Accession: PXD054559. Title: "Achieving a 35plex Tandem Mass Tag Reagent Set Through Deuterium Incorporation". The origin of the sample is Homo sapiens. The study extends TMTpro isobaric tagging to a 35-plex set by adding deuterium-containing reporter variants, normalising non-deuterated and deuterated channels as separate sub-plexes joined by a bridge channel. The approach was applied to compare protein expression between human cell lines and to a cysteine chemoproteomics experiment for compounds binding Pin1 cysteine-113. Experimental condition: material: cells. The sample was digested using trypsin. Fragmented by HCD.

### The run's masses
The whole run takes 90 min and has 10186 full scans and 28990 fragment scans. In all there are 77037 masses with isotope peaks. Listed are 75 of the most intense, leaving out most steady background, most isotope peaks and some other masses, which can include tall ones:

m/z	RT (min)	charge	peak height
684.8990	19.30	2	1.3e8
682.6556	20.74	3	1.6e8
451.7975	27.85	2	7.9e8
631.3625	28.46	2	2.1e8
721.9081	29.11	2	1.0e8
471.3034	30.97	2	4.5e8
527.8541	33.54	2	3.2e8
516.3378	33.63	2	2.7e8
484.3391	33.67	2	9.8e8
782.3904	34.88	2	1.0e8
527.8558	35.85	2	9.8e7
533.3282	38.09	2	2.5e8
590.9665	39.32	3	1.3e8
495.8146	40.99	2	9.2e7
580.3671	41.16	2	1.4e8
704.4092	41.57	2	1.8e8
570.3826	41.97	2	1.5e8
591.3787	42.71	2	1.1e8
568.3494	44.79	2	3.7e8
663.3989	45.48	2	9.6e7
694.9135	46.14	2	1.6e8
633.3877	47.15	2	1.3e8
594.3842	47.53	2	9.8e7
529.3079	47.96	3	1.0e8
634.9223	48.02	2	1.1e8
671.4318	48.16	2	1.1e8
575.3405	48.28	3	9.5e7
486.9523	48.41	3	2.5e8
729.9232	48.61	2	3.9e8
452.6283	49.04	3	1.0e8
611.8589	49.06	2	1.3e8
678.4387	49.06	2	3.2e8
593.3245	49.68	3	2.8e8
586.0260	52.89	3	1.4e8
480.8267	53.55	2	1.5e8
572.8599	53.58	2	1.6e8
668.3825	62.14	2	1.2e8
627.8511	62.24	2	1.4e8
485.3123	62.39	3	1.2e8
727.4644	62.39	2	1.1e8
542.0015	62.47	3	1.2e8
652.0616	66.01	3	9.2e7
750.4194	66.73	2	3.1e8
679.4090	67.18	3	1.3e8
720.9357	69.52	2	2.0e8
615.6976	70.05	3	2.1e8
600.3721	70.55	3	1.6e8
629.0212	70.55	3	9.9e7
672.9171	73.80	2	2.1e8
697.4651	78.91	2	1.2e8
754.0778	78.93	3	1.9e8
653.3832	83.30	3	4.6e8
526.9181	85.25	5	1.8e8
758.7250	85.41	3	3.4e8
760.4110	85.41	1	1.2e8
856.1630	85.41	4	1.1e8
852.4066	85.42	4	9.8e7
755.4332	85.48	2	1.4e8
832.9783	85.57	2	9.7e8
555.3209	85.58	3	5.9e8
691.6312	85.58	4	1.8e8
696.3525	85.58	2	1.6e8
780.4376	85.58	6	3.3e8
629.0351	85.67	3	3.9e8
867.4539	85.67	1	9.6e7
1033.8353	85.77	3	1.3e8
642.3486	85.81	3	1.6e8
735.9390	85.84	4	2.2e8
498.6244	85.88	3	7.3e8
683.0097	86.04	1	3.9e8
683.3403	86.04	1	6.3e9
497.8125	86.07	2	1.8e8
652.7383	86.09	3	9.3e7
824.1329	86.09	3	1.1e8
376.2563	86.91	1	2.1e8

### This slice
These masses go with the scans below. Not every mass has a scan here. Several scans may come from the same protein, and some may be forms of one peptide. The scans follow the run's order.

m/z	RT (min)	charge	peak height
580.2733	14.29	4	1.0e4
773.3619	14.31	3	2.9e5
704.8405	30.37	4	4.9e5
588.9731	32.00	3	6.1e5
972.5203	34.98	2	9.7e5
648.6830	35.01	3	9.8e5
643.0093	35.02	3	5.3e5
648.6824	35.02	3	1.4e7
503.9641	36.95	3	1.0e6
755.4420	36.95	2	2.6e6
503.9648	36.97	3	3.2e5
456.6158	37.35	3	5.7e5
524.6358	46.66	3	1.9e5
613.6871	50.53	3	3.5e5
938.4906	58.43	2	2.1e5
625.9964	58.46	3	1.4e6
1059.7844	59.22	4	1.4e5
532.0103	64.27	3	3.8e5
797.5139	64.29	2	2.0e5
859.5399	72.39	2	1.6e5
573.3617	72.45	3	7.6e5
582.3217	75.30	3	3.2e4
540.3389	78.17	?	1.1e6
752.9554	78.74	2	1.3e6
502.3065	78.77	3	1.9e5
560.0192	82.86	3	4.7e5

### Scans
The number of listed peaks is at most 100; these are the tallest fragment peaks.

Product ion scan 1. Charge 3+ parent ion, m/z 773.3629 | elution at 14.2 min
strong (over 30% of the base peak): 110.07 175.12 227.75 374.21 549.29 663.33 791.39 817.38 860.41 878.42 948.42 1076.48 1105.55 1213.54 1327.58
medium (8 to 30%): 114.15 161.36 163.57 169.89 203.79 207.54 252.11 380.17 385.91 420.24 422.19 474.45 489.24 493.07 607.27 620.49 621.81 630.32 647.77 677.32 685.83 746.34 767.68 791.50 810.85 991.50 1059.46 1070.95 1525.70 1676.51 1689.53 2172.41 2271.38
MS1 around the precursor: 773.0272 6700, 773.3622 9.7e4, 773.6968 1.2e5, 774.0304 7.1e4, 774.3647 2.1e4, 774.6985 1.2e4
Ions assigned: y1 +R = 175.12, y3 +AQ = 374.21, y4 +D = 489.24, y6 +QE = 746.34, y7 +A = 817.38, y8 +M = 948.42, y9 +Q = 1076.48, y10 +H = 1213.54, y10^2 = 607.27, y11 +N = 1327.58, b1 +[TMTpro]-D = 420.24, b2 +E = 549.29, b3 +N = 663.33, b4 +Q = 791.39, b5 +S = 878.42, b6 +I = 991.50, b7 +N = 1105.55, b8^2 +H = 621.81, b9^2 +Q = 685.83, y9-NH3 = 1059.46, b5-H2O = 860.41, b9-NH3^2 = 677.32, precursor-NH3^3 = 767.68, int NH = 252.11, int NHQ = 380.17, imm. H = 110.07
Call: [TMTpro]-DENQSINHQMAQEDAQR
Estimated confidence: 99%
Alternatives: none
Protein: Annexin A7 (ANXA7, P20073)

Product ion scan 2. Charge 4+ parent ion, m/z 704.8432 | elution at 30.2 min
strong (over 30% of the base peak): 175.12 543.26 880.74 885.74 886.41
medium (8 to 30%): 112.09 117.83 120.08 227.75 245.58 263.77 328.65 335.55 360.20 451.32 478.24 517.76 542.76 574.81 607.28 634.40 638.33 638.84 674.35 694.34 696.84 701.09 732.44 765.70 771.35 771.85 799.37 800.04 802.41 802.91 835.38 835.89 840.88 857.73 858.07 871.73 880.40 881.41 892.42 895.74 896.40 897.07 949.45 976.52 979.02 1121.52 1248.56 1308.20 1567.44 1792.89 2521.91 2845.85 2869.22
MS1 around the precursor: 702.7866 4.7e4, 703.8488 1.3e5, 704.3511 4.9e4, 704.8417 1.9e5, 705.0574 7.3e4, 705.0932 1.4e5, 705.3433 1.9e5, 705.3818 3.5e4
Ions assigned: y1 +R = 175.12, y3 +NA = 360.20, y6 +EFY = 799.37, y7^2 +R = 478.24, y8^2 +E = 542.76, y9^2 +E = 607.28, y12^2 +AQE = 771.35, y13^2 +Q = 835.38, b6^2 = 517.76, b8^2 +LQ = 638.33, b11^2 +AQE = 802.41, b18^3 = 857.73, b19^3 +A = 881.41, b3-NH3 = 674.35, imm. R-NH3 = 112.09, imm. F = 120.08, y8^2 iso1 = 543.26, b8^2 iso1 = 638.84, y12^2 iso1 = 771.85, y13^2 iso1 = 835.89
Call: [TMTpro]-DRDTQNLQAQEEEREFYNAR
Estimated confidence: 99%
Alternatives: none
Protein: Smad nuclear-interacting protein 1 (SNIP1, Q8TAD8)

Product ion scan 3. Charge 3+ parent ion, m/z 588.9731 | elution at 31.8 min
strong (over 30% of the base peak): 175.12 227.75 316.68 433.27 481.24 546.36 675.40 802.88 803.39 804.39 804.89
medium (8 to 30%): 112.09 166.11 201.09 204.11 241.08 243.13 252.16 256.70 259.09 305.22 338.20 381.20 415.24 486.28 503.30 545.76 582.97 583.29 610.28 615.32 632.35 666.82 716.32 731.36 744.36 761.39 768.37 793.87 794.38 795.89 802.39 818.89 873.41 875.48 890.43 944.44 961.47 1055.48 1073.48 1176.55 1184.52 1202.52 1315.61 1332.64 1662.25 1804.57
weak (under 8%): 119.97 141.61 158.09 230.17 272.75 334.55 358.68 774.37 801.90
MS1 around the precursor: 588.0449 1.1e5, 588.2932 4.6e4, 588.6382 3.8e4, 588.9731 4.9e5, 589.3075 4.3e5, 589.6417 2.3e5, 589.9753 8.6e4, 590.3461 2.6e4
Ions assigned: y4 = 503.30, y4^2 = 252.16, y5 +E = 632.35, y5^2 = 316.68, y6 +E = 761.39, y6^2 = 381.20, y7 +E = 890.43, y8 +A = 961.47, y8^2 = 481.24, y9^2 +E = 545.76, y10^2 +E = 610.28, y11 +L = 1332.64, y11^2 = 666.82, b1 +[TMTpro]-Q = 433.27, b2 +L = 546.36, b3 +E = 675.40, b5 +EA = 875.48, y4-NH3 = 486.28, y5-NH3 = 615.32, y6-NH3 = 744.36, y7-NH3 = 873.41, y8-NH3 = 944.44, y9-NH3 = 1073.48, y10-NH3 = 1202.52, y11-NH3 = 1315.61, precursor-H2O^3 = 582.97, precursor-NH3^3 = 583.29, int EE-H2O = 241.08, int EE = 259.09, imm. R-NH3 = 112.09, intact tag = 305.22
Call: [TMTpro]-QLEEAEEESQRI
Estimated confidence: 90%
Alternatives: none
Protein: Myosin-11 (MYH11, P35749)

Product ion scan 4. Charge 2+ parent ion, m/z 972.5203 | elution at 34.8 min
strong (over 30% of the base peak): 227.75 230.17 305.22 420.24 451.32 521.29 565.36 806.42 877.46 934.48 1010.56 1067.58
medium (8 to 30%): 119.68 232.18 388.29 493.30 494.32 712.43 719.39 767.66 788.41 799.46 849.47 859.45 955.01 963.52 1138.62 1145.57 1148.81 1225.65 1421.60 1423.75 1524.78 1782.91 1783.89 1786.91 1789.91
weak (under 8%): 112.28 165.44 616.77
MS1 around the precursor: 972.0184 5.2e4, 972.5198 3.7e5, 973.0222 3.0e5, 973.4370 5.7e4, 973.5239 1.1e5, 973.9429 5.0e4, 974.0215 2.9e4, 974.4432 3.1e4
Ions assigned: y1 +K[TMTpro] = 451.32, y2 +N = 565.36, y3 +F = 712.43, y4 +S = 799.46, y6 +PN = 1010.56, y7 +G = 1067.58, y8 +A = 1138.62, y9 +S = 1225.65, y11 +PT = 1423.75, b1 +[TMTpro]-D = 420.24, b2 +T = 521.29, b4 +PT = 719.39, b5 +S = 806.42, b6 +A = 877.46, b7 +G = 934.48, b9 +PN = 1145.57, b5-H2O = 788.41, b6-H2O = 859.45, a2 = 493.30, a6 = 849.47, precursor-H2O^2 = 963.52, intact tag = 305.22
Call: [TMTpro]-DTPTSAGPNSFNK[TMTpro]
Estimated confidence: 99%
Alternatives: none
Protein: PEST proteolytic signal-containing nuclear protein (PCNP, Q8WW12)

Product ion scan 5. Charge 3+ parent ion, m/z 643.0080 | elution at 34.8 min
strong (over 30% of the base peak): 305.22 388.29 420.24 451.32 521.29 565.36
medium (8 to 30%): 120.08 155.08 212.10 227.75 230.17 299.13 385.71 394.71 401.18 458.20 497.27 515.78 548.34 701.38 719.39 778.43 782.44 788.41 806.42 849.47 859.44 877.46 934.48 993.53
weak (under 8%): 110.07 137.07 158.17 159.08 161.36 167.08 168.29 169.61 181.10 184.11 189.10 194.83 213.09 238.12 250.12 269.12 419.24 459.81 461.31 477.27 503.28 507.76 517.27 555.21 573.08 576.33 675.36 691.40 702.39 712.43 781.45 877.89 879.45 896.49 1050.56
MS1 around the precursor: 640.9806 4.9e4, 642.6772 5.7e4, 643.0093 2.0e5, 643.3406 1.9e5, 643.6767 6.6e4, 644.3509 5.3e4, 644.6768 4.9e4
Relative to scan 4, this peptide measures about 17.02 Da lighter. The peaks in common include scan 4's b2, b4, b5, b6, b7, y1, y2 and y3. Shifted by that mass: that scan's y6 to 993.53, y7 to 1050.56.
Ions assigned: y1 +K[TMTpro] = 451.32, y2 +N = 565.36, y3 +F = 712.43, y5 +N[Ammonia-loss]S = 896.49, y6 +P = 993.53, y6^2 = 497.27, y7 +G = 1050.56, b1 +[TMTpro]-D = 420.24, b2 +T = 521.29, b4 +PT = 719.39, b5 +S = 806.42, b6 +A = 877.46, b7 +G = 934.48, y2-NH3 = 548.34, y4-H2O = 781.45, y4-NH3 = 782.44, y5-NH3 = 879.45, y7-NH3^2 = 517.27, b2-H2O = 503.28, b4-H2O = 701.38, b5-H2O = 788.41, b6-H2O = 859.44, a4 = 691.40, a5 = 778.43, a6 = 849.47, int GP = 155.08, int SA = 159.08, imm. F = 120.08, intact tag = 305.22
Call: [TMTpro]-DTPTSAGPN[Ammonia-loss]SFNK[TMTpro]
Estimated confidence: 65%
Alternatives: none
Protein: PEST proteolytic signal-containing nuclear protein (PCNP, Q8WW12), if the peptide is right

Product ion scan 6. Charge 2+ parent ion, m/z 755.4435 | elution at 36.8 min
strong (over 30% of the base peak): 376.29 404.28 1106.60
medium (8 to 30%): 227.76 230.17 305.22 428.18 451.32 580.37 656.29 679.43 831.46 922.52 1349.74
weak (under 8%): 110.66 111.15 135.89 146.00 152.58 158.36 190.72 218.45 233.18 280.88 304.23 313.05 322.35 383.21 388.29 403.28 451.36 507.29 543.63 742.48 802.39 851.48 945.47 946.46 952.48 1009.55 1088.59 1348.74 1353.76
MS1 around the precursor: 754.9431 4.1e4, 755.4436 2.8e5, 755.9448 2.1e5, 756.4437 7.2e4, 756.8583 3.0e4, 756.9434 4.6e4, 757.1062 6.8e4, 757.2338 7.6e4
Ions assigned: y1 +K[TMTpro] = 451.32, y2 +E = 580.37, y3 +V = 679.43, y5 +GD = 851.48, y6 +A = 922.52, y7 +S = 1009.55, y8 +P = 1106.60, b1 +[TMTpro]-V = 404.28, b6 = 831.46, y8-H2O = 1088.59, a1 = 376.29, int PSAGD = 428.18, intact tag = 305.22
Call: [TMTpro]-VPSAGDVEK[TMTpro]
Estimated confidence: 99%
Alternatives: none
Protein: Mitochondrial import receptor subunit TOM34 (TOMM34, Q15785)

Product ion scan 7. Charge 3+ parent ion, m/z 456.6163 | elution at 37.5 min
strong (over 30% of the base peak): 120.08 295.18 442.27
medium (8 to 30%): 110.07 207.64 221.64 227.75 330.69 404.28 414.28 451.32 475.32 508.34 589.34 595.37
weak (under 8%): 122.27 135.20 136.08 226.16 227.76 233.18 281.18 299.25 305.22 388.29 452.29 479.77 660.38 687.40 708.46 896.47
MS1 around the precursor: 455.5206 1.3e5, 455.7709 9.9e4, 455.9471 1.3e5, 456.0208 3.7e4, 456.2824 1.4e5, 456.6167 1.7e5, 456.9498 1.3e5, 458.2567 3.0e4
Ions assigned: y1 +K[TMTpro] = 451.32, y1^2 = 226.16, y2 +G = 508.34, y3 +S = 595.37, y4 +L = 708.46, b1 +[TMTpro]-H = 442.27, b1^2 = 221.64, b2 +F = 589.34, b2^2 = 295.18, b3 +A = 660.38, b3^2 = 330.69, a1 = 414.28, imm. H = 110.07, imm. F = 120.08, intact tag = 305.22
Call: [TMTpro]-HFALSGK[TMTpro]
Estimated confidence: 99%
Alternatives: none
Protein: SRSF protein kinase 2 (SRPK2, P78362)

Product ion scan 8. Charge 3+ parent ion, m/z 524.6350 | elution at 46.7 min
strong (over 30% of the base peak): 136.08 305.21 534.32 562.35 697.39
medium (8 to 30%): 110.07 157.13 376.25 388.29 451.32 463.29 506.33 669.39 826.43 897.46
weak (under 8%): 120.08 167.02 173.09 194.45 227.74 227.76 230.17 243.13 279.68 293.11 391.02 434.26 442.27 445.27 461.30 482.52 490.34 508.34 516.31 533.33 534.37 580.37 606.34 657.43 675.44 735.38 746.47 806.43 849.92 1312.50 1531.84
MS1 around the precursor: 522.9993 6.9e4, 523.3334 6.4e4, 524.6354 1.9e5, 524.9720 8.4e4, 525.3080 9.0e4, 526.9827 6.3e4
Ions assigned: y1 +K[TMTpro] = 451.32, y2 +E[Dehydrated] = 562.35, y3 +L = 675.44, y4 +A = 746.47, b1 +[TMTpro]-A = 376.25, b2 +S = 463.29, b3 +A = 534.32, b4 +Y = 697.39, b5 +E = 826.43, b6 +A = 897.46, y3-H2O = 657.43, b2-H2O = 445.27, b3-H2O = 516.31, a3 = 506.33, a4 = 669.39, int YE = 293.11, imm. Y = 136.08, intact tag = 305.21
Call: [TMTpro]-ASAYEALE[Dehydrated]K[TMTpro]
Estimated confidence: 80%
Alternatives: none
Protein: Mitochondrial import receptor subunit TOM34 (TOMM34, Q15785), if the peptide is right

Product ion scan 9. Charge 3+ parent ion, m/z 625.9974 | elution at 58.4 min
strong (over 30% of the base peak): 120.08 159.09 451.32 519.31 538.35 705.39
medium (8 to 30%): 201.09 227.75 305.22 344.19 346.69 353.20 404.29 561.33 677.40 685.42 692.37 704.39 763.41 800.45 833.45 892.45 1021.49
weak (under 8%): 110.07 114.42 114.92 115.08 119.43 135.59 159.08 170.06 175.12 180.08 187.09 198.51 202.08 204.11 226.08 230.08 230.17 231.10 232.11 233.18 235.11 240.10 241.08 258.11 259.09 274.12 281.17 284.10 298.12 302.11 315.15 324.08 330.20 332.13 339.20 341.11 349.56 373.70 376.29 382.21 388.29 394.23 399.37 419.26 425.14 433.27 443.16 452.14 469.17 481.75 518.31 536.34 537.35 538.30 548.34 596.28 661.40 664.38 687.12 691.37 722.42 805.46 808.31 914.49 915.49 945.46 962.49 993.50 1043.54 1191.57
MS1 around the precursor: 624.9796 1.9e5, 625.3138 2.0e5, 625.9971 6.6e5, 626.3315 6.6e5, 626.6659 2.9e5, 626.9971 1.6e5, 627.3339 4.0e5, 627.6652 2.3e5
Ions assigned: y1 +K[TMTpro] = 451.32, y2 +S = 538.35, y3 +F = 685.42, y4 +D = 800.45, y5 +N = 914.49, y6 +E = 1043.54, b1 +[TMTpro]-V = 404.29, b2 +D = 519.31, b3 +W = 705.39, b4 +Q = 833.45, b5 +E = 962.49, b7 +ND = 1191.57, b5-NH3 = 945.46, a1 = 376.29, a3 = 677.40, a4 = 805.46, int ND-CO = 202.08, int ND = 230.08, int FS = 235.11, int QE = 258.11, int DW-CO = 274.12, int DW = 302.11, int WQ = 315.15, imm. F = 120.08, imm. W = 159.09, intact tag = 305.22
Call: [TMTpro]-VDWQENDFSK[TMTpro]
Estimated confidence: 99%
Alternatives: none
Protein: Acetyl-CoA carboxylase 1 (ACACA, Q13085)

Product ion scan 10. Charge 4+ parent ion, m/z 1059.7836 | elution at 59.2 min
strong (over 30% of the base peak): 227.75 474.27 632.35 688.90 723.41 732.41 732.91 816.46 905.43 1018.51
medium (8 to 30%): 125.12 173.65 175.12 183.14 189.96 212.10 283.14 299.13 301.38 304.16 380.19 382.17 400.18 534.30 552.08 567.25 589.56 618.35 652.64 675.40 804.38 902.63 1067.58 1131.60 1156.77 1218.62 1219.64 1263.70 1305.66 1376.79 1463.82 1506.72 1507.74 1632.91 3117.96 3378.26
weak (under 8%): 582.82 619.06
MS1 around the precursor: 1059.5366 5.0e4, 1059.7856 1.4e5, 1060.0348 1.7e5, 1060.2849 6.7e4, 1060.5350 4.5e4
Ions assigned: y1 +R = 175.12, y2 +E = 304.16, y4 +AV = 474.27, y7 +SQD = 804.38, y8 +T = 905.43, y9 +I = 1018.51, y10 +L = 1131.60, y11 +S = 1218.62, y12 +S = 1305.66, y14 +SN = 1506.72, b7 = 1067.58, b7^2 = 534.30, b8^2 +P = 582.82, b9 +V = 1263.70, b9^2 = 632.35, b10 +I = 1376.79, b10^2 = 688.90, b11 +S = 1463.82, b11^2 = 732.41, b13^2 +PA = 816.46, b11-H2O^2 = 723.41, int PN = 212.10, int APN = 283.14, int PNS = 299.13, int PAPN = 380.19, int PNST = 400.18, b11^2 iso1 = 732.91, y14 iso1 = 1507.74
Call: [TMTpro]-RPSFSSTPVISPAPNSTPANSNTNSNSSLITSQDAVER selected as M+1
Estimated confidence: 50%
Alternatives: [TMTpro]-RPSFSSTPVISPAPNSTPANSNTNSN[Deamidated]SSLITSQDAVER (10%); [TMTpro]-RPSFSSTPVISPAPNSTPANSNTN[Deamidated]SNSSLITSQDAVER (10%); [TMTpro]-RPSFSSTPVISPAPNSTPANSN[Deamidated]TNSNSSLITSQDAVER (5%)
Protein: Protein strawberry notch homolog 1 (SBNO1, A3KN83), if the peptide is right

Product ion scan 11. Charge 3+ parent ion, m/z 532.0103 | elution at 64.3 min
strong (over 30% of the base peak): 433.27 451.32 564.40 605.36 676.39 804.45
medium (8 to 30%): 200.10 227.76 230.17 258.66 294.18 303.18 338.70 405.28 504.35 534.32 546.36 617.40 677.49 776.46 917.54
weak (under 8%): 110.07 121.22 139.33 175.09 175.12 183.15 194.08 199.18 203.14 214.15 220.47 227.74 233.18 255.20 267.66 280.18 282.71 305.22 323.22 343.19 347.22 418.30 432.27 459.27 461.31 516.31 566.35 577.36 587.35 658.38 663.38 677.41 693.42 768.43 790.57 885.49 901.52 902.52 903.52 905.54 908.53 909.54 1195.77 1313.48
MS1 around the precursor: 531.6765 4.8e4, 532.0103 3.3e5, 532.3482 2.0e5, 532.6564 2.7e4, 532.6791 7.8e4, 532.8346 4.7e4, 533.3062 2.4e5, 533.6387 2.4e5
Ions assigned: y1 +K[TMTpro] = 451.32, y2 +L = 564.40, y2^2 = 282.71, y3 +I = 677.49, y4 +L = 790.57, b1 +[TMTpro]-Q = 433.27, b2 +T = 534.32, b3 +A = 605.36, b4 +A = 676.39, b5 +Q = 804.45, b6 +L = 917.54, b2-H2O = 516.31, b3-H2O = 587.35, b4-H2O = 658.38, a1 = 405.28, a3 = 577.36, a5 = 776.46, int AQ = 200.10, intact tag = 305.22
Call: [TMTpro]-QTAAQLILK[TMTpro]
Estimated confidence: 99%
Alternatives: none
Protein: Core histone macro-H2A.1 (MACROH2A1, O75367)

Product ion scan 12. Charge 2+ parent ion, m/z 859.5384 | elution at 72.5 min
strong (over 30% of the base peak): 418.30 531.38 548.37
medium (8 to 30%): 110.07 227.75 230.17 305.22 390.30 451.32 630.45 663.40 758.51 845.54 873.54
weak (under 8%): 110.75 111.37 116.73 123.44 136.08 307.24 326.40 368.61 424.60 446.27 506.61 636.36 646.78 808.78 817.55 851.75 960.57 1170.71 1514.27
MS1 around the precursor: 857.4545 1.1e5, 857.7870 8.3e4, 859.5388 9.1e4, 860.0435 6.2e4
Ions assigned: y1 +K[TMTpro] = 451.32, y2 +P = 548.37, y3 +D = 663.40, y5 +PI = 873.54, y6 +S = 960.57, b1 +[TMTpro]-L = 418.30, b2 +I = 531.38, b3 +V = 630.45, b4 +Q = 758.51, b5 +S = 845.54, b8 +PID = 1170.71, a1 = 390.30, intact tag = 305.22
Call: [TMTpro]-LIVQSPIDPK[TMTpro]
Estimated confidence: 99%
Alternatives: none
Protein: Thioredoxin-like protein 4B (TXNL4B, Q9NX01)

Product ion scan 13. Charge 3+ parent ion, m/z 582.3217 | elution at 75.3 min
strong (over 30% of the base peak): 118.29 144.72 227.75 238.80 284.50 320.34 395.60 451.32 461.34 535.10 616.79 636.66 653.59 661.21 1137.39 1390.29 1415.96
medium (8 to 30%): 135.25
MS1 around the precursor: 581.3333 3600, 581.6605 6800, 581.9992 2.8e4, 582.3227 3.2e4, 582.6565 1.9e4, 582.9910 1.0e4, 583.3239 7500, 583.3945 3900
Ions assigned: no assignments
Call: unknown

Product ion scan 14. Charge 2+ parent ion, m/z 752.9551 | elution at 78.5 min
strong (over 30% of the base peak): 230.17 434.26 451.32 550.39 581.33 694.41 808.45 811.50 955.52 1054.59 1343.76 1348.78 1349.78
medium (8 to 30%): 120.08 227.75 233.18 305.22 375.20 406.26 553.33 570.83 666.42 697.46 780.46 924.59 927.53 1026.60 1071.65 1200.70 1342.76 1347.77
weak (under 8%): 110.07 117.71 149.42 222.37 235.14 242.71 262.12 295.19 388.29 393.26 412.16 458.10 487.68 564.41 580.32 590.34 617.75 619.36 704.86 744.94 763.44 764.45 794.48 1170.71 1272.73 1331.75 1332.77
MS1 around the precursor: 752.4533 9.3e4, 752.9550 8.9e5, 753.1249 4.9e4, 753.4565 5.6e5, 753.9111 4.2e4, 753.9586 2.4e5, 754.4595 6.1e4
Ions assigned: y1 +K[TMTpro] = 451.32, y2 +V = 550.39, y3 +F = 697.46, y4 +N = 811.50, y5 +I = 924.59, y6 +F = 1071.65, b1 +[TMTpro]-E = 434.26, b2 +F = 581.33, b3 +I = 694.41, b4 +N = 808.45, b5 +F = 955.52, b6 +V = 1054.59, y4-NH3 = 794.48, a1 = 406.26, a2 = 553.33, a3 = 666.42, a4 = 780.46, a5 = 927.53, a6 = 1026.60, int NF = 262.12, int FIN = 375.20, imm. F = 120.08, intact tag = 305.22
Call: [TMTpro]-EFINFVK[TMTpro]
Estimated confidence: 99%
Alternatives: none
Protein: NPC intracellular cholesterol transporter 1 (NPC1, O15118)

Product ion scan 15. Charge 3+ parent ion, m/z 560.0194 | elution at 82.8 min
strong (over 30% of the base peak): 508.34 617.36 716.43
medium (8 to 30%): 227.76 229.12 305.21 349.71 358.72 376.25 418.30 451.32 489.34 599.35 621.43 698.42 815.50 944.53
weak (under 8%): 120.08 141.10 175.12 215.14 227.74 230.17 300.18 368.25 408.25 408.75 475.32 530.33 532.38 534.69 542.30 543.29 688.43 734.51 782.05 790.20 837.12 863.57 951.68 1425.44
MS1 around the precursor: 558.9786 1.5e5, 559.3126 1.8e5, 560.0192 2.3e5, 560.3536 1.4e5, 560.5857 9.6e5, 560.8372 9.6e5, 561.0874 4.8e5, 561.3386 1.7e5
Ions assigned: y1 +K[TMTpro] = 451.32, y2 +G = 508.34, y3 +L = 621.43, y4 +L = 734.51, y5 +E = 863.57, b1 +[TMTpro]-A = 376.25, b3 +PG = 530.33, b4 +S = 617.36, b5 +V = 716.43, b6 +V = 815.50, b7 +E = 944.53, b4-H2O = 599.35, b5-H2O = 698.42, a5 = 688.43, int VE = 229.12, intact tag = 305.21
Call: [TMTpro]-APGSVVELLGK[TMTpro]
Estimated confidence: 99%
Alternatives: none
Protein: Phenylalanine--tRNA ligase, mitochondrial (FARS2, O95363)

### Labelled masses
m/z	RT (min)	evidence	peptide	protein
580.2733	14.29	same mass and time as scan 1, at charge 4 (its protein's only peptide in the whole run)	[TMTpro]-DENQSINHQMAQEDAQR	ANXA7 (rests on one peptide)
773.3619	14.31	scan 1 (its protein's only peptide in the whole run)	[TMTpro]-DENQSINHQMAQEDAQR	ANXA7 (rests on one peptide)
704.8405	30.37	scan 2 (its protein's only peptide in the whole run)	[TMTpro]-DRDTQNLQAQEEEREFYNAR	SNIP1 (rests on one peptide)
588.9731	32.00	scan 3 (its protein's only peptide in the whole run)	[TMTpro]-QLEEAEEESQRI	MYH11 (rests on one peptide)
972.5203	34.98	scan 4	[TMTpro]-DTPTSAGPNSFNK[TMTpro]	PCNP
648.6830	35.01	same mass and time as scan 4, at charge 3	[TMTpro]-DTPTSAGPNSFNK[TMTpro]	PCNP
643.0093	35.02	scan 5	[TMTpro]-DTPTSAGPN[Ammonia-loss]SFNK[TMTpro] (uncertain)	PCNP, if the peptide is right
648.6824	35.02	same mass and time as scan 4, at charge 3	[TMTpro]-DTPTSAGPNSFNK[TMTpro]	PCNP
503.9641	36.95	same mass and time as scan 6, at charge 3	[TMTpro]-VPSAGDVEK[TMTpro]	TOMM34
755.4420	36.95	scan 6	[TMTpro]-VPSAGDVEK[TMTpro]	TOMM34
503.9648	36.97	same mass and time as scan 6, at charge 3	[TMTpro]-VPSAGDVEK[TMTpro]	TOMM34
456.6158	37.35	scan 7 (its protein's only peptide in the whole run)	[TMTpro]-HFALSGK[TMTpro]	SRPK2 (rests on one peptide)
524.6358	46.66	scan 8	[TMTpro]-ASAYEALE[Dehydrated]K[TMTpro] (uncertain)	TOMM34, if the peptide is right
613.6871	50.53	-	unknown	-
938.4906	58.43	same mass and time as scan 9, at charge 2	[TMTpro]-VDWQENDFSK[TMTpro]	ACACA
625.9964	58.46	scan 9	[TMTpro]-VDWQENDFSK[TMTpro]	ACACA
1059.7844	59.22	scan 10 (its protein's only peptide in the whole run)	[TMTpro]-RPSFSSTPVISPAPNSTPANSNTNSNSSLITSQDAVER selected as M+1 (uncertain)	SBNO1, if the peptide is right (rests on one peptide)
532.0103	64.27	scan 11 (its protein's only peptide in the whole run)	[TMTpro]-QTAAQLILK[TMTpro]	MACROH2A1 (rests on one peptide)
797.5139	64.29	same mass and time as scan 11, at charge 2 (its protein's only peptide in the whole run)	[TMTpro]-QTAAQLILK[TMTpro]	MACROH2A1 (rests on one peptide)
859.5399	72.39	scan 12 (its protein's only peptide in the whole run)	[TMTpro]-LIVQSPIDPK[TMTpro]	TXNL4B (rests on one peptide)
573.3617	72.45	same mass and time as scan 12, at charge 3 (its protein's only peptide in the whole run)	[TMTpro]-LIVQSPIDPK[TMTpro]	TXNL4B (rests on one peptide)
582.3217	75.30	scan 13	unknown	-
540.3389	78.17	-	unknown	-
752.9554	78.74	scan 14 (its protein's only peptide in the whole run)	[TMTpro]-EFINFVK[TMTpro]	NPC1 (rests on one peptide)
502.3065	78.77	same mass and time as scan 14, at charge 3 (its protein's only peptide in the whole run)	[TMTpro]-EFINFVK[TMTpro]	NPC1 (rests on one peptide)
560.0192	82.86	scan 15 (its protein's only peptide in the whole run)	[TMTpro]-APGSVVELLGK[TMTpro]	FARS2 (rests on one peptide)